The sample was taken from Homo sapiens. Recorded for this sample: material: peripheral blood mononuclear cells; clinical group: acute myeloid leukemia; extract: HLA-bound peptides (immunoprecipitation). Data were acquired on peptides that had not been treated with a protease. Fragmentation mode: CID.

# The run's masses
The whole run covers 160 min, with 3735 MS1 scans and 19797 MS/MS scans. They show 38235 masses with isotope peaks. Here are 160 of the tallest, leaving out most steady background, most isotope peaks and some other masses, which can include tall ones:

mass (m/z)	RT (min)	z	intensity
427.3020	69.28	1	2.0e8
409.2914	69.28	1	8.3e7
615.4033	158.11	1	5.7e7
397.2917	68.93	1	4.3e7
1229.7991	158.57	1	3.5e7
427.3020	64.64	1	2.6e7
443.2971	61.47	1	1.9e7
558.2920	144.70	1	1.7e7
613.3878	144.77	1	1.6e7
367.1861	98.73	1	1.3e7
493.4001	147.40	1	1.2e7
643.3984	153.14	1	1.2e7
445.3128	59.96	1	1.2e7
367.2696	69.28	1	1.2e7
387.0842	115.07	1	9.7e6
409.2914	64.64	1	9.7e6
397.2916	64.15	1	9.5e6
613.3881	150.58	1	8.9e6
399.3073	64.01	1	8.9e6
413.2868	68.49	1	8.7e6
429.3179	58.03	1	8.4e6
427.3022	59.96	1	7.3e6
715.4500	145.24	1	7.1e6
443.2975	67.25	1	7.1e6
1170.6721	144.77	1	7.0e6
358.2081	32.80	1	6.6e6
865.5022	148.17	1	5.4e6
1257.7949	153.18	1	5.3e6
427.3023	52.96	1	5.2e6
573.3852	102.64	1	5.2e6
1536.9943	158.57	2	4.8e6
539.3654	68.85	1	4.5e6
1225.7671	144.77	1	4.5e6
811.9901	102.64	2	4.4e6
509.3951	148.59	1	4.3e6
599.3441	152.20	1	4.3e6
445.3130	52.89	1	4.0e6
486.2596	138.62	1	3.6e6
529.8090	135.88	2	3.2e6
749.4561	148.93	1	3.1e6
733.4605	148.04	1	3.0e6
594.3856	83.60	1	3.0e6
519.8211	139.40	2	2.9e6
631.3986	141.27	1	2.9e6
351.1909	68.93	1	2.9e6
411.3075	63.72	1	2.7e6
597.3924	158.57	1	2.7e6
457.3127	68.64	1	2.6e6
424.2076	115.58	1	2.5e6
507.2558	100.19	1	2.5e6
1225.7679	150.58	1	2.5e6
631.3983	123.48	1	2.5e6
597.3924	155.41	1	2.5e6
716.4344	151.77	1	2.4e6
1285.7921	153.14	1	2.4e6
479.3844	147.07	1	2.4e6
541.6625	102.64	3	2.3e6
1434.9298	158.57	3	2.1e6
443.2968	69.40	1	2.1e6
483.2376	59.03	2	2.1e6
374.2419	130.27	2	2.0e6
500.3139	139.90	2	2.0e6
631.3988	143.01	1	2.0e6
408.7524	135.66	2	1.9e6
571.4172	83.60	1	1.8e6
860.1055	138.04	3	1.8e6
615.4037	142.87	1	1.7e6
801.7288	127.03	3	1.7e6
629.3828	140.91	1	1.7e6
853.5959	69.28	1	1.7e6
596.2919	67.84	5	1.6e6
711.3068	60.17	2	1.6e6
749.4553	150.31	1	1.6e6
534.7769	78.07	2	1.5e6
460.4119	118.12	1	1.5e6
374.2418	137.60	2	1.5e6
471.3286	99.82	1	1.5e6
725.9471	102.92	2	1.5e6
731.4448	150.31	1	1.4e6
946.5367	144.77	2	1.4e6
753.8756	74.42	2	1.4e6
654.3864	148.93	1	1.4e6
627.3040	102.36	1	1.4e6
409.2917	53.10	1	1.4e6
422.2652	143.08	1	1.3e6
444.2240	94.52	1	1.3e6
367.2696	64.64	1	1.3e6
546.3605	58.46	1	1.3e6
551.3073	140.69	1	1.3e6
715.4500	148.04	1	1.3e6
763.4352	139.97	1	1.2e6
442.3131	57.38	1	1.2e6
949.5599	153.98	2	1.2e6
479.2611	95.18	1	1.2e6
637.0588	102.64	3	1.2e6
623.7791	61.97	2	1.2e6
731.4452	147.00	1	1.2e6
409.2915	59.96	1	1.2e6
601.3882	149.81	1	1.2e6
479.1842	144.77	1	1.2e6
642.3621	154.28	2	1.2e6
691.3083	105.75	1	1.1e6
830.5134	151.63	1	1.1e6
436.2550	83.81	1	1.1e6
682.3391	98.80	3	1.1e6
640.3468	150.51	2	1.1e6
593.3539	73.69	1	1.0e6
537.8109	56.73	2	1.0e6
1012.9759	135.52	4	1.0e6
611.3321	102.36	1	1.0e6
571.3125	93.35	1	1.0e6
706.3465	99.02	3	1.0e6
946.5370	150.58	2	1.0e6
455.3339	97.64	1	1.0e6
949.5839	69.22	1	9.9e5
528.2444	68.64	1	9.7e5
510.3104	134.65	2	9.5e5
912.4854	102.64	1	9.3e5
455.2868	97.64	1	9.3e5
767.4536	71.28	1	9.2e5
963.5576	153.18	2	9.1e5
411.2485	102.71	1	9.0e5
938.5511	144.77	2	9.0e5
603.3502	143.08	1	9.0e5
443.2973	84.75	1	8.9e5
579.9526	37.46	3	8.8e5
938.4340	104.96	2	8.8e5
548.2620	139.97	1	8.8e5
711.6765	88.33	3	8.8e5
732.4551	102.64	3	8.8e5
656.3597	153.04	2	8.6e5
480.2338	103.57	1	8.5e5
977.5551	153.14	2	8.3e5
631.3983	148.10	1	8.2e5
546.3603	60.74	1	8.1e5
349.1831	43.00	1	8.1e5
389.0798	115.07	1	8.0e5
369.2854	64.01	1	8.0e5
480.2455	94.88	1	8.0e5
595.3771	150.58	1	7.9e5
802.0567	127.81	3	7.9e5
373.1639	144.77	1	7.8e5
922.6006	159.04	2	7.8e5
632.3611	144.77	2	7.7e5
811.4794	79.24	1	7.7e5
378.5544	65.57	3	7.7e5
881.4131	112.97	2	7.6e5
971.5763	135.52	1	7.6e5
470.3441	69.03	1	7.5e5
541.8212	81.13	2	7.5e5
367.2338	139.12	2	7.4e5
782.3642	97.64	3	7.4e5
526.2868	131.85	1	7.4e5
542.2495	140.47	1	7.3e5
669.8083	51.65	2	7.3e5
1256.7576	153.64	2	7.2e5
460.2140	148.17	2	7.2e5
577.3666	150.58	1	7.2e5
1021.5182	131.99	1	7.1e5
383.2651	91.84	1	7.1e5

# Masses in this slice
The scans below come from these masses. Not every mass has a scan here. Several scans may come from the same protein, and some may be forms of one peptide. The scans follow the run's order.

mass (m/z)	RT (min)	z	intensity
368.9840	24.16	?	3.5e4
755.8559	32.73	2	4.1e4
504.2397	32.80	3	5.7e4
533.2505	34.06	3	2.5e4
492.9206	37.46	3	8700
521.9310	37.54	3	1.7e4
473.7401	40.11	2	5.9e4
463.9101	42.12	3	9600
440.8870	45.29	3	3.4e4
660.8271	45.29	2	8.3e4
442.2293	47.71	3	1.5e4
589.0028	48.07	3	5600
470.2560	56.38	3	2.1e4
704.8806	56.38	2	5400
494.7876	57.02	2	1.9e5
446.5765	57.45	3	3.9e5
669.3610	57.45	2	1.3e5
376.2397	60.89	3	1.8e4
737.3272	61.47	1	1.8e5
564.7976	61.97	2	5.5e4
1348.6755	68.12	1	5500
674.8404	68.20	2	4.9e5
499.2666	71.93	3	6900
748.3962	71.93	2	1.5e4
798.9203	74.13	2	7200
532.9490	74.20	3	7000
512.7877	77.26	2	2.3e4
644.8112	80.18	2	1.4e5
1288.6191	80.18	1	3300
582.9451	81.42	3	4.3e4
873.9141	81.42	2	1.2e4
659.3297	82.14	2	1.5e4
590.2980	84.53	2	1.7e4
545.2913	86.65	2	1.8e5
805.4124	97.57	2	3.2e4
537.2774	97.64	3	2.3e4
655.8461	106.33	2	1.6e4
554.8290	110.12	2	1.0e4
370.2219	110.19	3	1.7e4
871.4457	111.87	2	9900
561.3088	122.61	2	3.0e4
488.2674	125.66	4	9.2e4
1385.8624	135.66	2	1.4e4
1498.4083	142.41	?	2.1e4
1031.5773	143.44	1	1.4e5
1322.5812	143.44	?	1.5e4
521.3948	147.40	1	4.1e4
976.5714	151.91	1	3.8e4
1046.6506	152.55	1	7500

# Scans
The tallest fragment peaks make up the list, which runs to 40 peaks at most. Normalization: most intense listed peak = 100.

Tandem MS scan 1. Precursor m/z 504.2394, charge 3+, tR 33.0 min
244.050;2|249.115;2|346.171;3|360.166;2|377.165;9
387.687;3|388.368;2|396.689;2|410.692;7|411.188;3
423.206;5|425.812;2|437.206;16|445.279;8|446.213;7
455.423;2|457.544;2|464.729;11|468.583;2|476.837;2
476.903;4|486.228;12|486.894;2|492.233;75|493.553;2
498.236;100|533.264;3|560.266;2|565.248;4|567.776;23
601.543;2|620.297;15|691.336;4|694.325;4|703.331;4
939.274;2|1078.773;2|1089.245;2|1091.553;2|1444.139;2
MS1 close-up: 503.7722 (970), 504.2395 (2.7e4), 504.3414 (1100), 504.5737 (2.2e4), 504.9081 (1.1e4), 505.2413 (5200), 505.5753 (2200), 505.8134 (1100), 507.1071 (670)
Match: RM(ox)FGGPGTASRPSSS - 95%
From: Vimentin (VIM, P08670)
Interpreted peaks: 346.171: y7^2+; 360.166: b7^2+; 377.165: y4; 387.687: y8-H2O^2+; 396.689: y8^2+; 410.692: b8^2+; 437.206: b9-H2O^2+; 446.213: b9^2+; 464.729: y10-H2O^2+; 498.236: p-H2O^3+; 533.264: y5; 565.248: b5; 567.776: b11^2+; 620.297: y6; 691.336: y7; 694.325: b14-H2O^2+; 703.331: b14^2+

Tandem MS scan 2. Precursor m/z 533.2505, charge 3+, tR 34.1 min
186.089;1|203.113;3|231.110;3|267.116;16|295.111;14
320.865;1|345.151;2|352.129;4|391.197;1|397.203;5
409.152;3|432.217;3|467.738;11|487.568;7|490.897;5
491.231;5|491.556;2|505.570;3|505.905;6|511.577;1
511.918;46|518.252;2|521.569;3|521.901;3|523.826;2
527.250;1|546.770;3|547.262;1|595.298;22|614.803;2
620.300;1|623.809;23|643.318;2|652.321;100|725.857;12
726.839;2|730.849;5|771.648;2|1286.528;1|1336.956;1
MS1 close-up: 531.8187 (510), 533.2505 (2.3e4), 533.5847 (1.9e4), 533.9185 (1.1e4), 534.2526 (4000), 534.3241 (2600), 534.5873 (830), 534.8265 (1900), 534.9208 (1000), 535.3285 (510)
Match: M(ox)FGGPGTASRPSSSRS - 99%
From: Vimentin (VIM, P08670)
Interpreted peaks: 267.116: a2; 295.111: b2; 352.129: b3; 409.152: b4; 432.217: y8^2+; 467.738: y9^2+; 511.918: p-CH4SO^3+; 518.252: y10^2+; 527.250: p-H2O^3+; 546.770: y11^2+; 595.298: y12^2+; 614.803: y13-H2O^2+; 620.300: y6; 623.809: y13^2+; 643.318: y14-H2O^2+; 652.321: y14^2+; 725.857: y15^2+

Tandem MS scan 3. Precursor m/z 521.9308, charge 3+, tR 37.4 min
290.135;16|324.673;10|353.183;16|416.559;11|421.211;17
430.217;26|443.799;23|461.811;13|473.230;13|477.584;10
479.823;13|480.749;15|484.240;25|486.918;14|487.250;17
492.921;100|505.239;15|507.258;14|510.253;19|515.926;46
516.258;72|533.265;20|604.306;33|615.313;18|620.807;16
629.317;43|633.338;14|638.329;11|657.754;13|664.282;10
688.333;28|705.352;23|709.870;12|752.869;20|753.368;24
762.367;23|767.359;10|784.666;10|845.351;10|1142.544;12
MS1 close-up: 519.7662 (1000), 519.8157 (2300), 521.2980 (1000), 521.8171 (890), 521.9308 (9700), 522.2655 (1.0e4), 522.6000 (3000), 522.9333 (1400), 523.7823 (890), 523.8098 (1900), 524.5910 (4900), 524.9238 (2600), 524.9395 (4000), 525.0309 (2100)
Match: RRMFGGPGTASRPSS - 99%
From: Vimentin (VIM, P08670)
Interpreted peaks: 290.135: y3; 324.673: b5^2+; 353.183: b6^2+; 421.211: b8-H2O^2+; 430.217: b8^2+; 480.749: b9^2+; 507.258: b10-H2O^2+; 515.926: p-H2O^3+; 516.258: b10^2+; 533.265: y5; 604.306: y6; 629.317: b12-NH3^2+; 688.333: b6-NH3; 705.352: b6; 762.367: y8

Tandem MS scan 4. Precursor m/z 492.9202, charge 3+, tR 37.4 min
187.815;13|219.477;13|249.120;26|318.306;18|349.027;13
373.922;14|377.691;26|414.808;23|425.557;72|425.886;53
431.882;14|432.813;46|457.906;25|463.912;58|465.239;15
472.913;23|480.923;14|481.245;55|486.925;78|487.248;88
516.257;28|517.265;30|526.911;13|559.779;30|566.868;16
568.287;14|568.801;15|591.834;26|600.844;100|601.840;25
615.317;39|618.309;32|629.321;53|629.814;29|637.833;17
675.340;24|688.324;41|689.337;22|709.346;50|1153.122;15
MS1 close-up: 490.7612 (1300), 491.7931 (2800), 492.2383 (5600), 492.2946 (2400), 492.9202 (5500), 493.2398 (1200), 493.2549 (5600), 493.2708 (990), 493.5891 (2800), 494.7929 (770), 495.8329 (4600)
Compared with scan 3, the neutral mass is about 87.03 Da lighter. The peaks in common include scan 3's b10^2+. Moved by the same mass: that scan's y6 to 517.265 (y5 here), y8 to 675.340 (y7 here).
Match: RRMFGGPGTASRPS - 90%
From: Vimentin (VIM, P08670)
Interpreted peaks: 377.691: y8-H2O^2+; 486.925: p-H2O^3+; 487.248: p-NH3^3+; 516.257: b10^2+; 517.265: y5; 559.779: b11^2+; 618.309: y6; 629.321: b12-NH3^2+; 637.833: b12^2+; 675.340: y7; 688.324: b6-NH3

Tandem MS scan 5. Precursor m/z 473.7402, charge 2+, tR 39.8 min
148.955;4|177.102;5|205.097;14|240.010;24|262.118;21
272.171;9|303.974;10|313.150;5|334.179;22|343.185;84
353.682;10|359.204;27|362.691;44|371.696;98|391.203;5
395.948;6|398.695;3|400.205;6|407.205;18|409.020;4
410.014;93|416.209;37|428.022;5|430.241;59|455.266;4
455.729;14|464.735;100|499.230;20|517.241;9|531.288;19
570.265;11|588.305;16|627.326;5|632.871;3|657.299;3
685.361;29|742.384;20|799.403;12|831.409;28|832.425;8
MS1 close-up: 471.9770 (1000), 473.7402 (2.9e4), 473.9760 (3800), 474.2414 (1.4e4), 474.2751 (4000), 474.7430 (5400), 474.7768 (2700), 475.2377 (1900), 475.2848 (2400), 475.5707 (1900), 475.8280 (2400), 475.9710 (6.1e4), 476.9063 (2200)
Match: FGGPGTASRP - 99%
From: Vimentin (VIM, P08670)
Interpreted peaks: 177.102: a2; 205.097: b2; 262.118: b3; 272.171: y2; 313.150: int GPGT; 334.179: y7-H2O^2+; 343.185: y7^2+; 359.204: y3; 362.691: y8-H2O^2+; 371.696: y8^2+; 391.203: y9-H2O^2+; 400.205: y9^2+; 407.205: b9-H2O^2+; 416.209: b9^2+; 430.241: y4; 464.735: p-H2O^2+; 499.230: b6-H2O; 517.241: b6; 531.288: y5; 570.265: b7-H2O; 588.305: y6; 657.299: b8-H2O; 685.361: y7; 742.384: y8; 799.403: y9; 831.409: b9

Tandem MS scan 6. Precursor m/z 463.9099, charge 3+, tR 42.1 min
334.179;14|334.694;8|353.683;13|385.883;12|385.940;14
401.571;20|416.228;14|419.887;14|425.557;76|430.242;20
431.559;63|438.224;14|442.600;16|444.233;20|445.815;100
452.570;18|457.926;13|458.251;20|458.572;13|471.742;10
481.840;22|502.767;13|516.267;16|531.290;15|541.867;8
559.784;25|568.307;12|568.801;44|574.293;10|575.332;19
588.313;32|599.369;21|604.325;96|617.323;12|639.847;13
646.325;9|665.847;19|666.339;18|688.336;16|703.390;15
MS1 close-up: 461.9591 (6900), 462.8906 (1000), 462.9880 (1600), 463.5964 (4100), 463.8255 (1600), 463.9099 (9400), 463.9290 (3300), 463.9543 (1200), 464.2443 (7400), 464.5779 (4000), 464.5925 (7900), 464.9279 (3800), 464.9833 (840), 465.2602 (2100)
Against scan 4, this peptide measures about 87.03 Da lighter. The peaks in common include scan 4's b10^2+ and b11^2+. Shifted by that mass: scan 4's y5 to 430.242 (y4 here), y6 to 531.290 (y5 here), y7 to 588.313 (y6 here).
Match: RRMFGGPGTASRP - 99%
From: Vimentin (VIM, P08670)
Interpreted peaks: 334.179: y7-H2O^2+; 430.242: y4; 471.742: b9-H2O^2+; 516.267: b10^2+; 531.290: y5; 559.784: b11^2+; 574.293: b4-NH3; 588.313: y6; 617.323: y12^2+; 688.336: b6-NH3

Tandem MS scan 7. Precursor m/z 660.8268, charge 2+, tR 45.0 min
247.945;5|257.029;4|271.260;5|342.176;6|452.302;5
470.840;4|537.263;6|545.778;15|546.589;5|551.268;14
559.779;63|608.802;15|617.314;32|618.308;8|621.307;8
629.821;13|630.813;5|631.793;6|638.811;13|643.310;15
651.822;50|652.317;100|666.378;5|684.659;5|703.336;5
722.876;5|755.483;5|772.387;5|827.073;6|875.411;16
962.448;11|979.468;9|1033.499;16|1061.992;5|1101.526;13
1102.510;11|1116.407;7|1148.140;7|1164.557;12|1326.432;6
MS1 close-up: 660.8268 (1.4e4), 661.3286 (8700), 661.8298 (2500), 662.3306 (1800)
Match: RMFGGPGTASRPS - 99%
From: Vimentin (VIM, P08670)
Interpreted peaks: 342.176: y3-NH3; 551.268: b11-NH3^2+; 559.779: b11^2+; 618.308: y6; 651.822: p-H2O^2+; 652.317: p-NH3^2+; 703.336: b7; 772.387: y8; 875.411: b9; 962.448: b10; 1033.499: y11; 1101.526: b11-NH3; 1164.557: y12

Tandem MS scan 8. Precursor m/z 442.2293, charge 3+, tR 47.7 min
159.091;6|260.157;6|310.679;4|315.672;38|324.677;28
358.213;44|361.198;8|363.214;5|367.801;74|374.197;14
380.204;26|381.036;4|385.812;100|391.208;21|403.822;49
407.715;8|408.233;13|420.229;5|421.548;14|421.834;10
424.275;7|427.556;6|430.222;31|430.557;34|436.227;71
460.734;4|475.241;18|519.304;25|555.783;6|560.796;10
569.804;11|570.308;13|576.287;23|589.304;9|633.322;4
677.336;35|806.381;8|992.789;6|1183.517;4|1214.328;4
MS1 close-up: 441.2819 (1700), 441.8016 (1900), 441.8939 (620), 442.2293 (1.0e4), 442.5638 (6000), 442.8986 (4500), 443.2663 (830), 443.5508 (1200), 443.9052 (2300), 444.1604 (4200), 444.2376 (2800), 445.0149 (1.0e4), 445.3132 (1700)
Match: RSFKETTNRW - 99%
From: Protein Jade-3 (JADE3, Q92613)
Interpreted peaks: 159.091: immonium W; 260.157: b4^2+; 315.672: b5-H2O^2+; 324.677: b5^2+; 361.198: y2; 363.214: a3; 391.208: b3; 436.227: p-H2O^3+; 475.241: y3; 519.304: b4; 560.796: b9^2+; 576.287: y4; 677.336: y5; 806.381: y6

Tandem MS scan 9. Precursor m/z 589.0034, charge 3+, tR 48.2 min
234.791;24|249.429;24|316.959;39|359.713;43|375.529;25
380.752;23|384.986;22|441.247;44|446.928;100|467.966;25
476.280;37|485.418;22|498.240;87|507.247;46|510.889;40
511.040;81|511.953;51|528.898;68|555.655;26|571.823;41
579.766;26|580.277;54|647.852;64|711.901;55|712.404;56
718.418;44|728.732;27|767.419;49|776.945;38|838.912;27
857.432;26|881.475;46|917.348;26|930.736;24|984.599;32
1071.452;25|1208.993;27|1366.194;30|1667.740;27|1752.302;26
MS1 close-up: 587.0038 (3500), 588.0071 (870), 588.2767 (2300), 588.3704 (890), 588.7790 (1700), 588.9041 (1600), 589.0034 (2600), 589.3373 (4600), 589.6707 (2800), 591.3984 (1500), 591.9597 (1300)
Match: TLQKQSVVYGGKSTIR - 90%
From: U4/U6 small nuclear ribonucleoprotein Prp31 (PRPF31, Q8WWY3)
Interpreted peaks: 359.713: y7^2+; 441.247: y8^2+; 476.280: y4; 647.852: y12^2+; 711.901: y13^2+; 712.404: y13^2+ isotope; 718.418: y7; 767.419: y14-NH3^2+; 881.475: y8

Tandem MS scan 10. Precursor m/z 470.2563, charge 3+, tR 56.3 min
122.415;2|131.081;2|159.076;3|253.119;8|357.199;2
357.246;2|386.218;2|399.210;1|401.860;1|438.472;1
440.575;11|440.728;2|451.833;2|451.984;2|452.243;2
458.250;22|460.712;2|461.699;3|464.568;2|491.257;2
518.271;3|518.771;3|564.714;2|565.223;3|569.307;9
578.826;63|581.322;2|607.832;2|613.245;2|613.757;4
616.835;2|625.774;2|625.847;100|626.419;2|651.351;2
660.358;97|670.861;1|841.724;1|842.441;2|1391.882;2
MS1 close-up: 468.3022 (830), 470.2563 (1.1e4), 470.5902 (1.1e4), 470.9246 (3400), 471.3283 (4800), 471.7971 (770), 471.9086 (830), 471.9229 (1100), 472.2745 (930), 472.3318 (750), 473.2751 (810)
Match: SALRPSTSRSLYA - 99%
From: Vimentin (VIM, P08670)
Interpreted peaks: 131.081: a2; 159.076: b2; 253.119: y2; 357.199: b7^2+; 399.210: y7^2+; 491.257: y9^2+; 569.307: y10^2+; 578.826: b11^2+; 616.835: y11-H2O^2+; 625.847: y11^2+; 651.351: b12-H2O^2+; 660.358: b12^2+

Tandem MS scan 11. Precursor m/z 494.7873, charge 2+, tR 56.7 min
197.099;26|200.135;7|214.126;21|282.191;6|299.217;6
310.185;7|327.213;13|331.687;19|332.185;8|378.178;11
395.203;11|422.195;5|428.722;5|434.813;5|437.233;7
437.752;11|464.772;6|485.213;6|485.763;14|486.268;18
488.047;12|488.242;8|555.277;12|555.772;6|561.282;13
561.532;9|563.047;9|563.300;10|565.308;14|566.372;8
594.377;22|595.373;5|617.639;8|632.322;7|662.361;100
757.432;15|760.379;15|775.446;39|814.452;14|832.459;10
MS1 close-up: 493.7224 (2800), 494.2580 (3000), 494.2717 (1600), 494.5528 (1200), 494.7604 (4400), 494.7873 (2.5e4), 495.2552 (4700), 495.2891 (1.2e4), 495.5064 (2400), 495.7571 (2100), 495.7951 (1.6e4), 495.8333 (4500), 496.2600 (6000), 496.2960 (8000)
Match: GRIPGIYGR - 99%
From: Structural maintenance of chromosomes protein 4 (SMC4, Q9NTJ3)
Interpreted peaks: 214.126: b2; 299.217: a3; 310.185: b3-NH3; 327.213: b3; 331.687: y6^2+; 378.178: y3-NH3; 395.203: y3; 486.268: p-NH3^2+; 565.308: y5; 594.377: b6; 662.361: y6; 757.432: b7; 775.446: y7; 814.452: b8

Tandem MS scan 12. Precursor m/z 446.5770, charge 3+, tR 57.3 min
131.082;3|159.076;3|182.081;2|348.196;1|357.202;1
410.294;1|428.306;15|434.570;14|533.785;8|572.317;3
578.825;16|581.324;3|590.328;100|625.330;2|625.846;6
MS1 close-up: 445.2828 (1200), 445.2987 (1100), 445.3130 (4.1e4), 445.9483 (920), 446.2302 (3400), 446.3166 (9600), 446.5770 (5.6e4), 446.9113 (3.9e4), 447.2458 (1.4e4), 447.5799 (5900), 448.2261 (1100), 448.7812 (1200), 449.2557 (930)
Compared with scan 10, this peptide measures about 71.04 Da lighter. Shared peaks include that scan's b2, b7^2+ and b11^2+. Moved by the same mass, divided by the ion's charge: scan 10's y2 to 182.081 (y1 here), y10^2+ to 533.785 (y9^2+ here), y11^2+ to 590.328 (y10^2+ here).
Match: SALRPSTSRSLY - 90%
From: Vimentin (VIM, P08670)
Interpreted peaks: 131.082: a2; 159.076: b2; 182.081: y1; 348.196: b7-H2O^2+; 357.202: b7^2+; 533.785: y9^2+; 578.825: b11^2+; 581.324: y10-H2O^2+; 590.328: y10^2+; 625.330: y5; 625.846: y11^2+

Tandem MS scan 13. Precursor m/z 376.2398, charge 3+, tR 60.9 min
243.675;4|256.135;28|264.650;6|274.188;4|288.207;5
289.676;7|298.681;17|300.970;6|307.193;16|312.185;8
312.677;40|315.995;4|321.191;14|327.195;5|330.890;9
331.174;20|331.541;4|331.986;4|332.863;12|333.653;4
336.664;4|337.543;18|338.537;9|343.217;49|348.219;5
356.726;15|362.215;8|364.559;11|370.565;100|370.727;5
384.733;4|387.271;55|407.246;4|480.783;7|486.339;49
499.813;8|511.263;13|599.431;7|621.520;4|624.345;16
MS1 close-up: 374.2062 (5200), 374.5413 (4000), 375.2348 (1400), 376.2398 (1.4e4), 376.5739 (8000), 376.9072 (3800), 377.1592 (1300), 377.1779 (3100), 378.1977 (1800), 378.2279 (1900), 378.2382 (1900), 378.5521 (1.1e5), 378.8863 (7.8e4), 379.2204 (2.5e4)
Match: KRNELVIRV - 99%
From: Glucose-6-phosphate 1-dehydrogenase (G6PD, P11413)
Interpreted peaks: 243.675: y4^2+; 256.135: b4-NH3^2+; 264.650: b4^2+; 274.188: y2; 312.185: b5-H2O^2+; 312.677: b5-NH3^2+; 321.191: b5^2+; 362.215: b6-NH3^2+; 370.565: p-NH3^3+; 370.727: b6^2+; 387.271: y3; 486.339: y4; 499.813: y8^2+; 511.263: b4-NH3; 599.431: y5; 624.345: b5-NH3

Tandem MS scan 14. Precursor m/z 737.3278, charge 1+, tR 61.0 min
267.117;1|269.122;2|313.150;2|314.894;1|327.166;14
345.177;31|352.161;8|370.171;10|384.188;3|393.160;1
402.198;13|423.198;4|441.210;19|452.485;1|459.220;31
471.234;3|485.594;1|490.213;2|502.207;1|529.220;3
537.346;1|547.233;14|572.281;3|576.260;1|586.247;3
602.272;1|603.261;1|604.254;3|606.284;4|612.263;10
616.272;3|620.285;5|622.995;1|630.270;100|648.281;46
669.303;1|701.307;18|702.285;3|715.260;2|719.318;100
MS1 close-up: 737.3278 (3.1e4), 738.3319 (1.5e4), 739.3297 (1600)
Match: MFGGPGTA - 99%
From: Vimentin (VIM, P08670)
Interpreted peaks: 269.122: int GGPG; 313.150: int GPGT; 327.166: y4-H2O; 345.177: y4; 384.188: y5-H2O; 393.160: b4; 402.198: y5; 441.210: y6-H2O; 459.220: y6; 490.213: b5; 529.220: b6-H2O; 547.233: b6; 606.284: y7; 620.285: a7; 630.270: b7-H2O; 648.281: b7; 719.318: p-H2O

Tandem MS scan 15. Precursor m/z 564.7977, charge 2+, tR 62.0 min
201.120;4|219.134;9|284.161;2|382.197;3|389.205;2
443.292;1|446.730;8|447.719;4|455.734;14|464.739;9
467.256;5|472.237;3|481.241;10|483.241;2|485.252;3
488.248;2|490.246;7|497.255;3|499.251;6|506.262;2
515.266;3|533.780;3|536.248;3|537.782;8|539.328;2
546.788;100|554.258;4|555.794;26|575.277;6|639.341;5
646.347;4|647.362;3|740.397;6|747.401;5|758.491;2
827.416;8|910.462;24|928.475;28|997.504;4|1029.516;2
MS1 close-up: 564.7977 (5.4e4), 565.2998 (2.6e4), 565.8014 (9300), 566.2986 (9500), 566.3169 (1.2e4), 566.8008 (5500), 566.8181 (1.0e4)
Match: VTTSTRTYSL - 99%
From: Vimentin (VIM, P08670)
Interpreted peaks: 201.120: b2; 219.134: y2; 284.161: b3-H2O; 382.197: y3; 389.205: b4; 446.730: b8-H2O^2+; 455.734: b8^2+; 464.739: y8^2+; 472.237: b5-H2O; 483.241: y4; 490.246: b5; 499.251: b9^2+; 506.262: y9-H2O^2+; 515.266: y9^2+; 555.794: p-H2O^2+; 639.341: y5; 646.347: b6; 740.397: y6; 747.401: b7; 827.416: y7; 910.462: b8; 928.475: y8; 997.504: b9; 1029.516: y9

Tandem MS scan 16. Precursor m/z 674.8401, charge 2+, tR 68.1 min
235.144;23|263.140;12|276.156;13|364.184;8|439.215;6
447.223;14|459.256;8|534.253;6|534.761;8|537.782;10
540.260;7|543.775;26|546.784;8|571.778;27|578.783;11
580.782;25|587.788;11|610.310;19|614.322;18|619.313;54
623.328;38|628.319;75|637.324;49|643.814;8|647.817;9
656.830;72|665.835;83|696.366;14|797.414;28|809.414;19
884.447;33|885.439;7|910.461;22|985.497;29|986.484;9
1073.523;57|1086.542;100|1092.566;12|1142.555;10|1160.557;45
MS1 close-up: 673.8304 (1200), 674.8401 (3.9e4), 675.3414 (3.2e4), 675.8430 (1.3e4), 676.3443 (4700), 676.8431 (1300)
Match: YVTTSTRTYSLG - 99%
From: Vimentin (VIM, P08670)
Interpreted peaks: 235.144: a2; 263.140: b2; 276.156: y3; 364.184: b3; 439.215: y4; 447.223: b4-H2O; 534.253: b5-H2O; 540.260: y5; 543.775: y10^2+; 571.778: b10-H2O^2+; 580.782: b10^2+; 628.319: b11-H2O^2+; 637.324: b11^2+; 665.835: p-H2O^2+; 696.366: y6; 797.414: y7; 809.414: b7; 884.447: y8; 910.461: b8; 985.497: y9; 1073.523: b9; 1086.542: y10; 1142.555: b10-H2O; 1160.557: b10

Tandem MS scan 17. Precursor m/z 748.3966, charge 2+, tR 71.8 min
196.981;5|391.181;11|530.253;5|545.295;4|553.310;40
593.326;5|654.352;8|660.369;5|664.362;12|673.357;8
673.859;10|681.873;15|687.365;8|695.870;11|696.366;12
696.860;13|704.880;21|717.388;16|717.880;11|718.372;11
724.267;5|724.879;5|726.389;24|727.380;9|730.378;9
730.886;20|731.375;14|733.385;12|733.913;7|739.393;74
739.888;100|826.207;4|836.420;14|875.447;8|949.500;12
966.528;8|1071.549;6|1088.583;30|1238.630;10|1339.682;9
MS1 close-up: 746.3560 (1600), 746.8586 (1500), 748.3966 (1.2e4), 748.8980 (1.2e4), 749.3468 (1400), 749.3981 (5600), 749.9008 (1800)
Match: RTYSLGSALRPSTS - 99%
From: Vimentin (VIM, P08670)
Interpreted peaks: 391.181: y4; 530.253: y5-NH3; 553.310: b10^2+; 593.326: b11-NH3^2+; 660.369: y6; 687.365: b13-NH3^2+; 695.870: b13^2+; 696.366: b13^2+ isotope; 739.393: p-H2O^2+; 739.888: p-NH3^2+; 836.420: b8; 875.447: y9; 949.500: b9; 1088.583: b10-NH3; 1238.630: y12; 1339.682: y13

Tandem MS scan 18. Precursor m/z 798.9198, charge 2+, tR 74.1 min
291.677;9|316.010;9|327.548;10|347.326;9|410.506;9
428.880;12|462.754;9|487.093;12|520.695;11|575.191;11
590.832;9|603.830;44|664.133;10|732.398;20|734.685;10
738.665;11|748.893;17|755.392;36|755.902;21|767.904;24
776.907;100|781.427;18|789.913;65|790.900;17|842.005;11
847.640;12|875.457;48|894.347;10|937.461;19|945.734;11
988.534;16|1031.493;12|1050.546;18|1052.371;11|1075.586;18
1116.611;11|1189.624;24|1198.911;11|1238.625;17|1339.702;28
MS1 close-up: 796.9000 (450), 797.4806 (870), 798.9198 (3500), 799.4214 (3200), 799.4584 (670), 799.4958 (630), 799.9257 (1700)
Relative to scan 17, this peptide measures about 101.05 Da heavier. Shared peaks include that scan's y9, y12 and y13. Moved by the same mass, divided by the ion's charge: scan 17's b8 to 937.461 (b9 here), b9 to 1050.546 (b10 here), b10^2+ to 603.830 (b11^2+ here).
Match: TRTYSLGSALRPSTS - 99%
From: Vimentin (VIM, P08670)
Interpreted peaks: 603.830: b11^2+; 789.913: p-H2O^2+; 875.457: y9; 937.461: b9; 988.534: y10; 1050.546: b10; 1075.586: y11; 1189.624: b11-NH3; 1238.625: y12; 1339.702: y13

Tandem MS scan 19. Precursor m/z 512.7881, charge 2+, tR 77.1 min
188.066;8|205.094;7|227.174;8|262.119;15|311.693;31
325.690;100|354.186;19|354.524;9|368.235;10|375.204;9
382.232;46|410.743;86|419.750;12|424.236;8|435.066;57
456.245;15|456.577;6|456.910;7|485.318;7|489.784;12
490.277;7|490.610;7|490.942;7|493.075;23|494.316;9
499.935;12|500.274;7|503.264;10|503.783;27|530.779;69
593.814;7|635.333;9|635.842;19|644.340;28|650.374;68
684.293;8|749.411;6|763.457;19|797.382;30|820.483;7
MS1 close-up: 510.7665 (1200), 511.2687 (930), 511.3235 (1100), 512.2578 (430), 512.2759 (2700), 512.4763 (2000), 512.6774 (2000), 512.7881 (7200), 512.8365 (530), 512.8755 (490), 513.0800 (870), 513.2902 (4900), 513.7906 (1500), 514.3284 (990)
Match: RVISGHLGW - 90%
From: Pleiotropic regulator 1 (PLRG1, O43660)
Interpreted peaks: 205.094: y1; 262.119: y2; 325.690: b6^2+; 375.204: y3; 382.232: b7^2+; 410.743: b8^2+; 503.783: p-H2O^2+; 650.374: b6; 763.457: b7; 820.483: b8

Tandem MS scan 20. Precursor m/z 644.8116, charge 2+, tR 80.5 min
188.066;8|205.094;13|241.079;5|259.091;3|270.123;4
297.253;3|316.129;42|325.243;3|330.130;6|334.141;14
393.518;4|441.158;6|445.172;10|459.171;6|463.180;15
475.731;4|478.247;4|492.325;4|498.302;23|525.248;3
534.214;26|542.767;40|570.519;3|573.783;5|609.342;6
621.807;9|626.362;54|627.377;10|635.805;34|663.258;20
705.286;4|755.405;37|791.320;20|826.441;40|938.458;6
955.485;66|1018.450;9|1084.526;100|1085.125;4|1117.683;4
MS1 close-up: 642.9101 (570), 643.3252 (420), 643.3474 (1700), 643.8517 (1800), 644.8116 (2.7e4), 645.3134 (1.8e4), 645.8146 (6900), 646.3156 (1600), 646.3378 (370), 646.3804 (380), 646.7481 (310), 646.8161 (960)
Match: AAKNLQEAEEW - 99%
From: Vimentin (VIM, P08670) (or a close relative)
Interpreted peaks: 205.094: y1; 241.079: int EE-H2O; 259.091: int EE; 316.129: y2-H2O; 330.130: int EAE; 334.141: y2; 445.172: y3-H2O; 459.171: int EAEE; 463.180: y3; 478.247: b9^2+; 498.302: b5; 534.214: y4; 542.767: b10^2+; 573.783: y9^2+; 609.342: b6-NH3; 626.362: b6; 635.805: p-H2O^2+; 663.258: y5; 755.405: b7; 791.320: y6; 826.441: b8; 938.458: b9-NH3; 955.485: b9; 1018.450: y8; 1084.526: b10

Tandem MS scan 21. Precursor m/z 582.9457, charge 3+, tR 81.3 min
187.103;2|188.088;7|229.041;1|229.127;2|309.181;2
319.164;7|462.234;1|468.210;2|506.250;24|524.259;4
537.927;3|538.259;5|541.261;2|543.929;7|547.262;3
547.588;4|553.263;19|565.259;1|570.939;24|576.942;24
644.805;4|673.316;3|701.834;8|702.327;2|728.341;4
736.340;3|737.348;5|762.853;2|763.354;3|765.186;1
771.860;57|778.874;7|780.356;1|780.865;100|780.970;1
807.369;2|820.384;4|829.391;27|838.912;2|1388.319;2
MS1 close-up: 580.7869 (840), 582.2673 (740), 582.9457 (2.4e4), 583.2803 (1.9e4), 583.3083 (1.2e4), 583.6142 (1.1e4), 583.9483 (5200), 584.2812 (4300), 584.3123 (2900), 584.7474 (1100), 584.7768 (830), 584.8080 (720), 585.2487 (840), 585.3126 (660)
Match: SVSSSSYRRMFGGPGTA - 90%
From: Vimentin (VIM, P08670)
Interpreted peaks: 576.942: p-H2O^3+; 644.805: b11^2+; 673.316: b12^2+; 701.834: b13^2+; 728.341: y14-H2O^2+; 737.348: y14^2+; 771.860: y15-H2O^2+; 778.874: b15^2+; 780.865: y15^2+; 820.384: b16-H2O^2+; 829.391: b16^2+

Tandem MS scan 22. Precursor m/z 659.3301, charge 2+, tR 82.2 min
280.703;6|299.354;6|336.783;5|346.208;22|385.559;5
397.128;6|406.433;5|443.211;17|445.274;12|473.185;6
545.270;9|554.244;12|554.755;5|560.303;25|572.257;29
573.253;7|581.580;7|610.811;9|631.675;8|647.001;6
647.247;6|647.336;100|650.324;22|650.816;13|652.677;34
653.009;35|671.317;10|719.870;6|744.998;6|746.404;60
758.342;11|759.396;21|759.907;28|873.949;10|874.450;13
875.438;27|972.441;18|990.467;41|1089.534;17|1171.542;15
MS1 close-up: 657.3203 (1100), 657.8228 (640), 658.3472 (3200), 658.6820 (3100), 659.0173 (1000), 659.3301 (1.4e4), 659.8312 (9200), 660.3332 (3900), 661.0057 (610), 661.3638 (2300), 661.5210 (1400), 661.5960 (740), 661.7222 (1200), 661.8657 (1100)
Match: none found

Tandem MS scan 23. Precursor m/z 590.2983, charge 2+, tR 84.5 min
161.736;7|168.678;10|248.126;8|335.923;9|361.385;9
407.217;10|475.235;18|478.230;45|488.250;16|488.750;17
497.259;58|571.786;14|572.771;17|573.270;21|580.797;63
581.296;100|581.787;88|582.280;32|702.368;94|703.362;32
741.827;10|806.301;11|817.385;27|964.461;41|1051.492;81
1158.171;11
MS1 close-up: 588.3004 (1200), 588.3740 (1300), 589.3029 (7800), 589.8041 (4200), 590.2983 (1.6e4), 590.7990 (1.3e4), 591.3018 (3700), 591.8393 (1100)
Match: KSFDNIRNW - 99%
From: Ras-related protein Rab-8A (RAB8A, P61006)
Interpreted peaks: 475.235: y3; 478.230: b4; 488.250: b8^2+; 488.750: b8^2+ isotope; 581.296: p-H2O^2+; 581.787: p-NH3^2+; 702.368: y5; 817.385: y6; 964.461: y7; 1051.492: y8

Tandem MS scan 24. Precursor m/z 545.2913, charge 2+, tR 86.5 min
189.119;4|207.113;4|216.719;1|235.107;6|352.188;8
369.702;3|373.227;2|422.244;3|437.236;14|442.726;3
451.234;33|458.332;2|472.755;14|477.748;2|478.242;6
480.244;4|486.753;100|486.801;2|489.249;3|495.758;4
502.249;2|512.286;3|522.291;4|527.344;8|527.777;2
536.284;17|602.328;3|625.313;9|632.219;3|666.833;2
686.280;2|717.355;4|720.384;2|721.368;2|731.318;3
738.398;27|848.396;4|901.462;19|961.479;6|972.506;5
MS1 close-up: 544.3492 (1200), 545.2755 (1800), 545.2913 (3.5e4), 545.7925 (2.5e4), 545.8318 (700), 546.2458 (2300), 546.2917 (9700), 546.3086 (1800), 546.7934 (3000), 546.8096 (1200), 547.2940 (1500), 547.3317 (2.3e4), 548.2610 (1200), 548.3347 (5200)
Match: KLMDHIYAV - 99%
From: Conserved oligomeric Golgi complex subunit 5 (COG5, Q9UP83)
Interpreted peaks: 207.113: int YA-CO; 235.107: int YA; 352.188: y3; 369.702: b6^2+; 373.227: b3; 451.234: b7^2+; 477.748: b8-H2O^2+; 478.242: b8-NH3^2+; 486.753: b8^2+; 536.284: p-H2O^2+; 602.328: y5; 625.313: b5; 717.355: y6; 720.384: b6-H2O; 721.368: b6-NH3; 738.398: b6; 848.396: y7; 901.462: b7; 961.479: y8; 972.506: b8

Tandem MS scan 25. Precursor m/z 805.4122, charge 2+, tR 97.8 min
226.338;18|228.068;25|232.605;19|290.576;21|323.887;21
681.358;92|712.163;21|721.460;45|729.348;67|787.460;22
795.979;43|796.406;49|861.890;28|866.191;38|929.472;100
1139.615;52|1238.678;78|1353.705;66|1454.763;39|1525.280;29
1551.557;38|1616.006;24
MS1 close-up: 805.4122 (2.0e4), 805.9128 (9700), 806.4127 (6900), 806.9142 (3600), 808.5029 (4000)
Match: RETNLDSLPLVDTH - 90%
From: Vimentin (VIM, P08670)
Interpreted peaks: 681.358: y6; 729.348: b6; 796.406: p-H2O^2+; 929.472: b8; 1139.615: b10; 1238.678: b11; 1353.705: b12; 1454.763: b13

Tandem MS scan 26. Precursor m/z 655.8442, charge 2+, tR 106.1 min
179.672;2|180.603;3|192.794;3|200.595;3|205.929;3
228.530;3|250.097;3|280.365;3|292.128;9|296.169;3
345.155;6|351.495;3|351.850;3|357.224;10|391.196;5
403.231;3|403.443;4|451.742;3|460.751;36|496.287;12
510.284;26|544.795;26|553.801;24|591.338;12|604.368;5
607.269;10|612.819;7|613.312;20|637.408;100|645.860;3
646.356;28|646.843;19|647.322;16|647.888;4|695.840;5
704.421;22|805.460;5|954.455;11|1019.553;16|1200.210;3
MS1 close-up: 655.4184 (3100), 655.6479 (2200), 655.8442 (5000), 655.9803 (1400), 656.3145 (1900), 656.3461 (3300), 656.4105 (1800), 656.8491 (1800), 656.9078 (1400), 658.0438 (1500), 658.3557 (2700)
Match: RSLPHITDVSW - 99%
From: COMM domain-containing protein 3 (COMMD3, Q9UBI1)
Interpreted peaks: 292.128: y2; 296.169: b5^2+; 357.224: b3; 391.196: y3; 403.231: b7^2+; 451.742: b8-H2O^2+; 460.751: b8^2+; 510.284: b9^2+; 544.795: b10-H2O^2+; 553.801: b10^2+; 591.338: b5; 607.269: y5; 646.843: p-H2O^2+; 647.322: p-NH3^2+; 704.421: b6; 805.460: b7; 954.455: y8; 1019.553: b9

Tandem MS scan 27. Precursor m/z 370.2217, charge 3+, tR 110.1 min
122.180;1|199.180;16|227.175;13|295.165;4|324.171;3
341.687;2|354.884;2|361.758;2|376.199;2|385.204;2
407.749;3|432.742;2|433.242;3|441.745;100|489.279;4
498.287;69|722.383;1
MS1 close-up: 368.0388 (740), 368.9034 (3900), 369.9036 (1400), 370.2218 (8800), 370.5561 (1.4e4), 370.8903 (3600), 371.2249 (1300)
Match: ILLSHLHYL - 99%
From: Transcriptional regulator ERG (ERG, P11308)
Interpreted peaks: 199.180: a2; 227.175: b2; 295.165: y2; 341.687: y5^2+; 376.199: y6-H2O^2+; 385.204: y6^2+; 407.749: b7^2+; 432.742: y7-H2O^2+; 441.745: y7^2+; 489.279: b8^2+; 498.287: y8^2+

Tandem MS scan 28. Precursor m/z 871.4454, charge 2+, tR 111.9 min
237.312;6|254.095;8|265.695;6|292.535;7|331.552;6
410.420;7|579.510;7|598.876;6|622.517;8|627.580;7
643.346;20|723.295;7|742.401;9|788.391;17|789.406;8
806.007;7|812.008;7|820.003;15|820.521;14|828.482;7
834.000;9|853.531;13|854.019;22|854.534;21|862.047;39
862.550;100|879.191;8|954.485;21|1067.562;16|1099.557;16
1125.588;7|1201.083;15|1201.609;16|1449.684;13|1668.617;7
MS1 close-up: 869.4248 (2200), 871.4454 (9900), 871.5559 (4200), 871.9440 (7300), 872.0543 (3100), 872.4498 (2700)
Match: no peptide assigned

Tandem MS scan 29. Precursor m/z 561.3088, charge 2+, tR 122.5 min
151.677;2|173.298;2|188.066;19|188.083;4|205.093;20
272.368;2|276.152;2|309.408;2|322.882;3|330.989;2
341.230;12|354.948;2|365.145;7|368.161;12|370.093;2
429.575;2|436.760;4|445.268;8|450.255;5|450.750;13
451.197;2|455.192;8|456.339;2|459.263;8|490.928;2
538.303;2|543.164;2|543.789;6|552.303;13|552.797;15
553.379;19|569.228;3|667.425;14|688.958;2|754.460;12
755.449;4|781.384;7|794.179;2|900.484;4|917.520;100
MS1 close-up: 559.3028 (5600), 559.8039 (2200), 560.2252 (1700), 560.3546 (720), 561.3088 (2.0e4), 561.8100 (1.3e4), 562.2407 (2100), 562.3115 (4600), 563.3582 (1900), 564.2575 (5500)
Match: ALRVLNSYW - 99%
From: Large ribosomal subunit protein eL15 (RPL15, P61313)
Interpreted peaks: 205.093: y1; 341.230: b3; 365.145: int NSY; 368.161: y2; 450.255: b8-H2O^2+; 450.750: b8-NH3^2+; 455.192: y3; 459.263: b8^2+; 552.303: p-H2O^2+; 552.797: p-NH3^2+; 553.379: b5; 569.228: y4; 667.425: b6; 754.460: b7; 781.384: y6; 900.484: b8-NH3; 917.520: b8

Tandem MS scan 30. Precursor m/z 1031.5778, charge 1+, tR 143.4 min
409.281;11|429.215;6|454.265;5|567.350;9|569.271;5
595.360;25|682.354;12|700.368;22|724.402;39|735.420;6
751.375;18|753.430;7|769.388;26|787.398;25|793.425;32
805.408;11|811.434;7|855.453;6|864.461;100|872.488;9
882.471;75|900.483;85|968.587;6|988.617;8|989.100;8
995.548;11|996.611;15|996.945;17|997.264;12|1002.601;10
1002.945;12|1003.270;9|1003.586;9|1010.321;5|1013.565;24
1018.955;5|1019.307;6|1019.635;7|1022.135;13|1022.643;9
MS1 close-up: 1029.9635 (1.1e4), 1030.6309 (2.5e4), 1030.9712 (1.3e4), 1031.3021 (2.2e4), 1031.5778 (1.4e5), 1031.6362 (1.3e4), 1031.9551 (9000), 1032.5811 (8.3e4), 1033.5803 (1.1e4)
Match: ILWESASLL - 99%
From: Complement C3 (C3, Q2UVX4, Bos taurus), a common contaminant
Interpreted peaks: 429.215: int LWE; 682.354: b6-H2O; 700.368: b6; 769.388: b7-H2O; 787.398: b7; 805.408: y7; 872.488: a8; 882.471: b8-H2O; 900.483: b8; 1013.565: p-H2O

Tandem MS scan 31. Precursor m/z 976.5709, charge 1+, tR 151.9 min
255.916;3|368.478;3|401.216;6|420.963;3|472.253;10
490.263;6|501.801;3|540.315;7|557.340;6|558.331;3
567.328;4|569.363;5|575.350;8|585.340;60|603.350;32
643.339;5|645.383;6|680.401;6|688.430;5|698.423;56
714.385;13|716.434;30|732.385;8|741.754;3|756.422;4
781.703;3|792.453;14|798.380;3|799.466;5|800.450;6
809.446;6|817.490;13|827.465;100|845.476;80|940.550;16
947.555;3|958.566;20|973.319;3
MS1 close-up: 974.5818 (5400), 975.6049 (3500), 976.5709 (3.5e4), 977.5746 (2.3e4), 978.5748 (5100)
Match: ALFGTILEL - 99%
From: Guanine nucleotide-binding protein subunit alpha-15 (GNA15, P30679)
Interpreted peaks: 472.253: b5-H2O; 490.263: b5; 585.340: b6-H2O; 603.350: b6; 645.383: y6; 698.423: b7-H2O; 716.434: b7; 792.453: y7; 827.465: b8-H2O; 845.476: b8; 958.566: p-H2O

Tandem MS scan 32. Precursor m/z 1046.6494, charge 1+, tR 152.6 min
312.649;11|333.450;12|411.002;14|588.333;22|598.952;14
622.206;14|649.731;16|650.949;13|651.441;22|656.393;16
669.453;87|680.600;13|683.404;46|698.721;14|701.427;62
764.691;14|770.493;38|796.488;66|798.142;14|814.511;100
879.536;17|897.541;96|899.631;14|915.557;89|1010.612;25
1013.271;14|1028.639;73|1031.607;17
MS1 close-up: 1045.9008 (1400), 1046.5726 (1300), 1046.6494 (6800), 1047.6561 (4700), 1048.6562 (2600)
Match: YLTPLILTL - 99%
From: Transmembrane protein 161A (TMEM161A, Q9NX61)
Interpreted peaks: 588.333: b5; 651.441: y6-H2O; 669.453: y6; 683.404: b6-H2O; 701.427: b6; 770.493: y7; 796.488: b7-H2O; 814.511: b7; 897.541: b8-H2O; 915.557: b8; 1028.639: p-H2O

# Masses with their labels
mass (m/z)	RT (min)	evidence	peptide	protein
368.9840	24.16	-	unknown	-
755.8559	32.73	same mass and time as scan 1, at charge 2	RM(ox)FGGPGTASRPSSS	VIM
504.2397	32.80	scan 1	RM(ox)FGGPGTASRPSSS	VIM
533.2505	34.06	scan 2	M(ox)FGGPGTASRPSSSRS	VIM
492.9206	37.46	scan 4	RRMFGGPGTASRPS	VIM
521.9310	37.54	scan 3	RRMFGGPGTASRPSS	VIM
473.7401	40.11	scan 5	FGGPGTASRP	VIM
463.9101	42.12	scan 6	RRMFGGPGTASRP	VIM
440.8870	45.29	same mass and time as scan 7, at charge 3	RMFGGPGTASRPS	VIM
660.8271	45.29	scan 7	RMFGGPGTASRPS	VIM
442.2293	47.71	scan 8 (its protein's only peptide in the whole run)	RSFKETTNRW	JADE3 (rests on one peptide)
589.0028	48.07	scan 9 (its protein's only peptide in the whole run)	TLQKQSVVYGGKSTIR	PRPF31 (rests on one peptide)
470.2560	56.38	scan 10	SALRPSTSRSLYA	VIM
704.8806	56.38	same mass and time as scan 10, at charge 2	SALRPSTSRSLYA	VIM
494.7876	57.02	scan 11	GRIPGIYGR	SMC4
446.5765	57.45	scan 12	SALRPSTSRSLY	VIM
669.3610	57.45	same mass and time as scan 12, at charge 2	SALRPSTSRSLY	VIM
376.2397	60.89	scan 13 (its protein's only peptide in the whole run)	KRNELVIRV	G6PD (rests on one peptide)
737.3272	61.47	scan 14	MFGGPGTA	VIM
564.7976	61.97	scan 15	VTTSTRTYSL	VIM
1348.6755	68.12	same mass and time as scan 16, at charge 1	YVTTSTRTYSLG	VIM
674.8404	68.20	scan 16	YVTTSTRTYSLG	VIM
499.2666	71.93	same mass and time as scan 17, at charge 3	RTYSLGSALRPSTS	VIM
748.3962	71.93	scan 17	RTYSLGSALRPSTS	VIM
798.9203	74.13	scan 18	TRTYSLGSALRPSTS	VIM
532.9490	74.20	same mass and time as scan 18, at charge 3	TRTYSLGSALRPSTS	VIM
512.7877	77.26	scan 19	RVISGHLGW	PLRG1
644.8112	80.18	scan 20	AAKNLQEAEEW	VIM (or a close relative)
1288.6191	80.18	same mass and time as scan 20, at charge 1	AAKNLQEAEEW	VIM (or a close relative)
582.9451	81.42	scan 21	SVSSSSYRRMFGGPGTA	VIM
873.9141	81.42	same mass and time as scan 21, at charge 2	SVSSSSYRRMFGGPGTA	VIM
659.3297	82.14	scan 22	unknown	-
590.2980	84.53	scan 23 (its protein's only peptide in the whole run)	KSFDNIRNW	RAB8A (rests on one peptide)
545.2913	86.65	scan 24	KLMDHIYAV	COG5
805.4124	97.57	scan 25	RETNLDSLPLVDTH	VIM
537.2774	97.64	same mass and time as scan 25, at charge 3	RETNLDSLPLVDTH	VIM
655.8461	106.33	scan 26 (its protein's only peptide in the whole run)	RSLPHITDVSW	COMMD3 (rests on one peptide)
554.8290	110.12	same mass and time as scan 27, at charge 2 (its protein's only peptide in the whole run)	ILLSHLHYL	ERG (rests on one peptide)
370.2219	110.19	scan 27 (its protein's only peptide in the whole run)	ILLSHLHYL	ERG (rests on one peptide)
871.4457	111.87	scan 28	unknown	-
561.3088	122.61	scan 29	ALRVLNSYW	RPL15
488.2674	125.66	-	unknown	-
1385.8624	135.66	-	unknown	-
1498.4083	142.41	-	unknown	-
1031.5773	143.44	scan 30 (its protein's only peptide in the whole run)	ILWESASLL	C3 of Bos taurus, a contaminant (rests on one peptide)
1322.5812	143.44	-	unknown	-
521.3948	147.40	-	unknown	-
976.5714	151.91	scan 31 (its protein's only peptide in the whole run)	ALFGTILEL	GNA15 (rests on one peptide)
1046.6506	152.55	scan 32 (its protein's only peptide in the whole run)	YLTPLILTL	TMEM161A (rests on one peptide)

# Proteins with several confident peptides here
- Scans 1, 2, 3, 4, 5, 6, 7, 10, 12, 14, 15, 16, 17, 18, 20, 21 and 25: 17 peptides of Vimentin (VIM, P08670). These scans cover residues 5-54, 280-290 and 424-437 of its 466 residues. 1 of the peptides could also come from a close relative.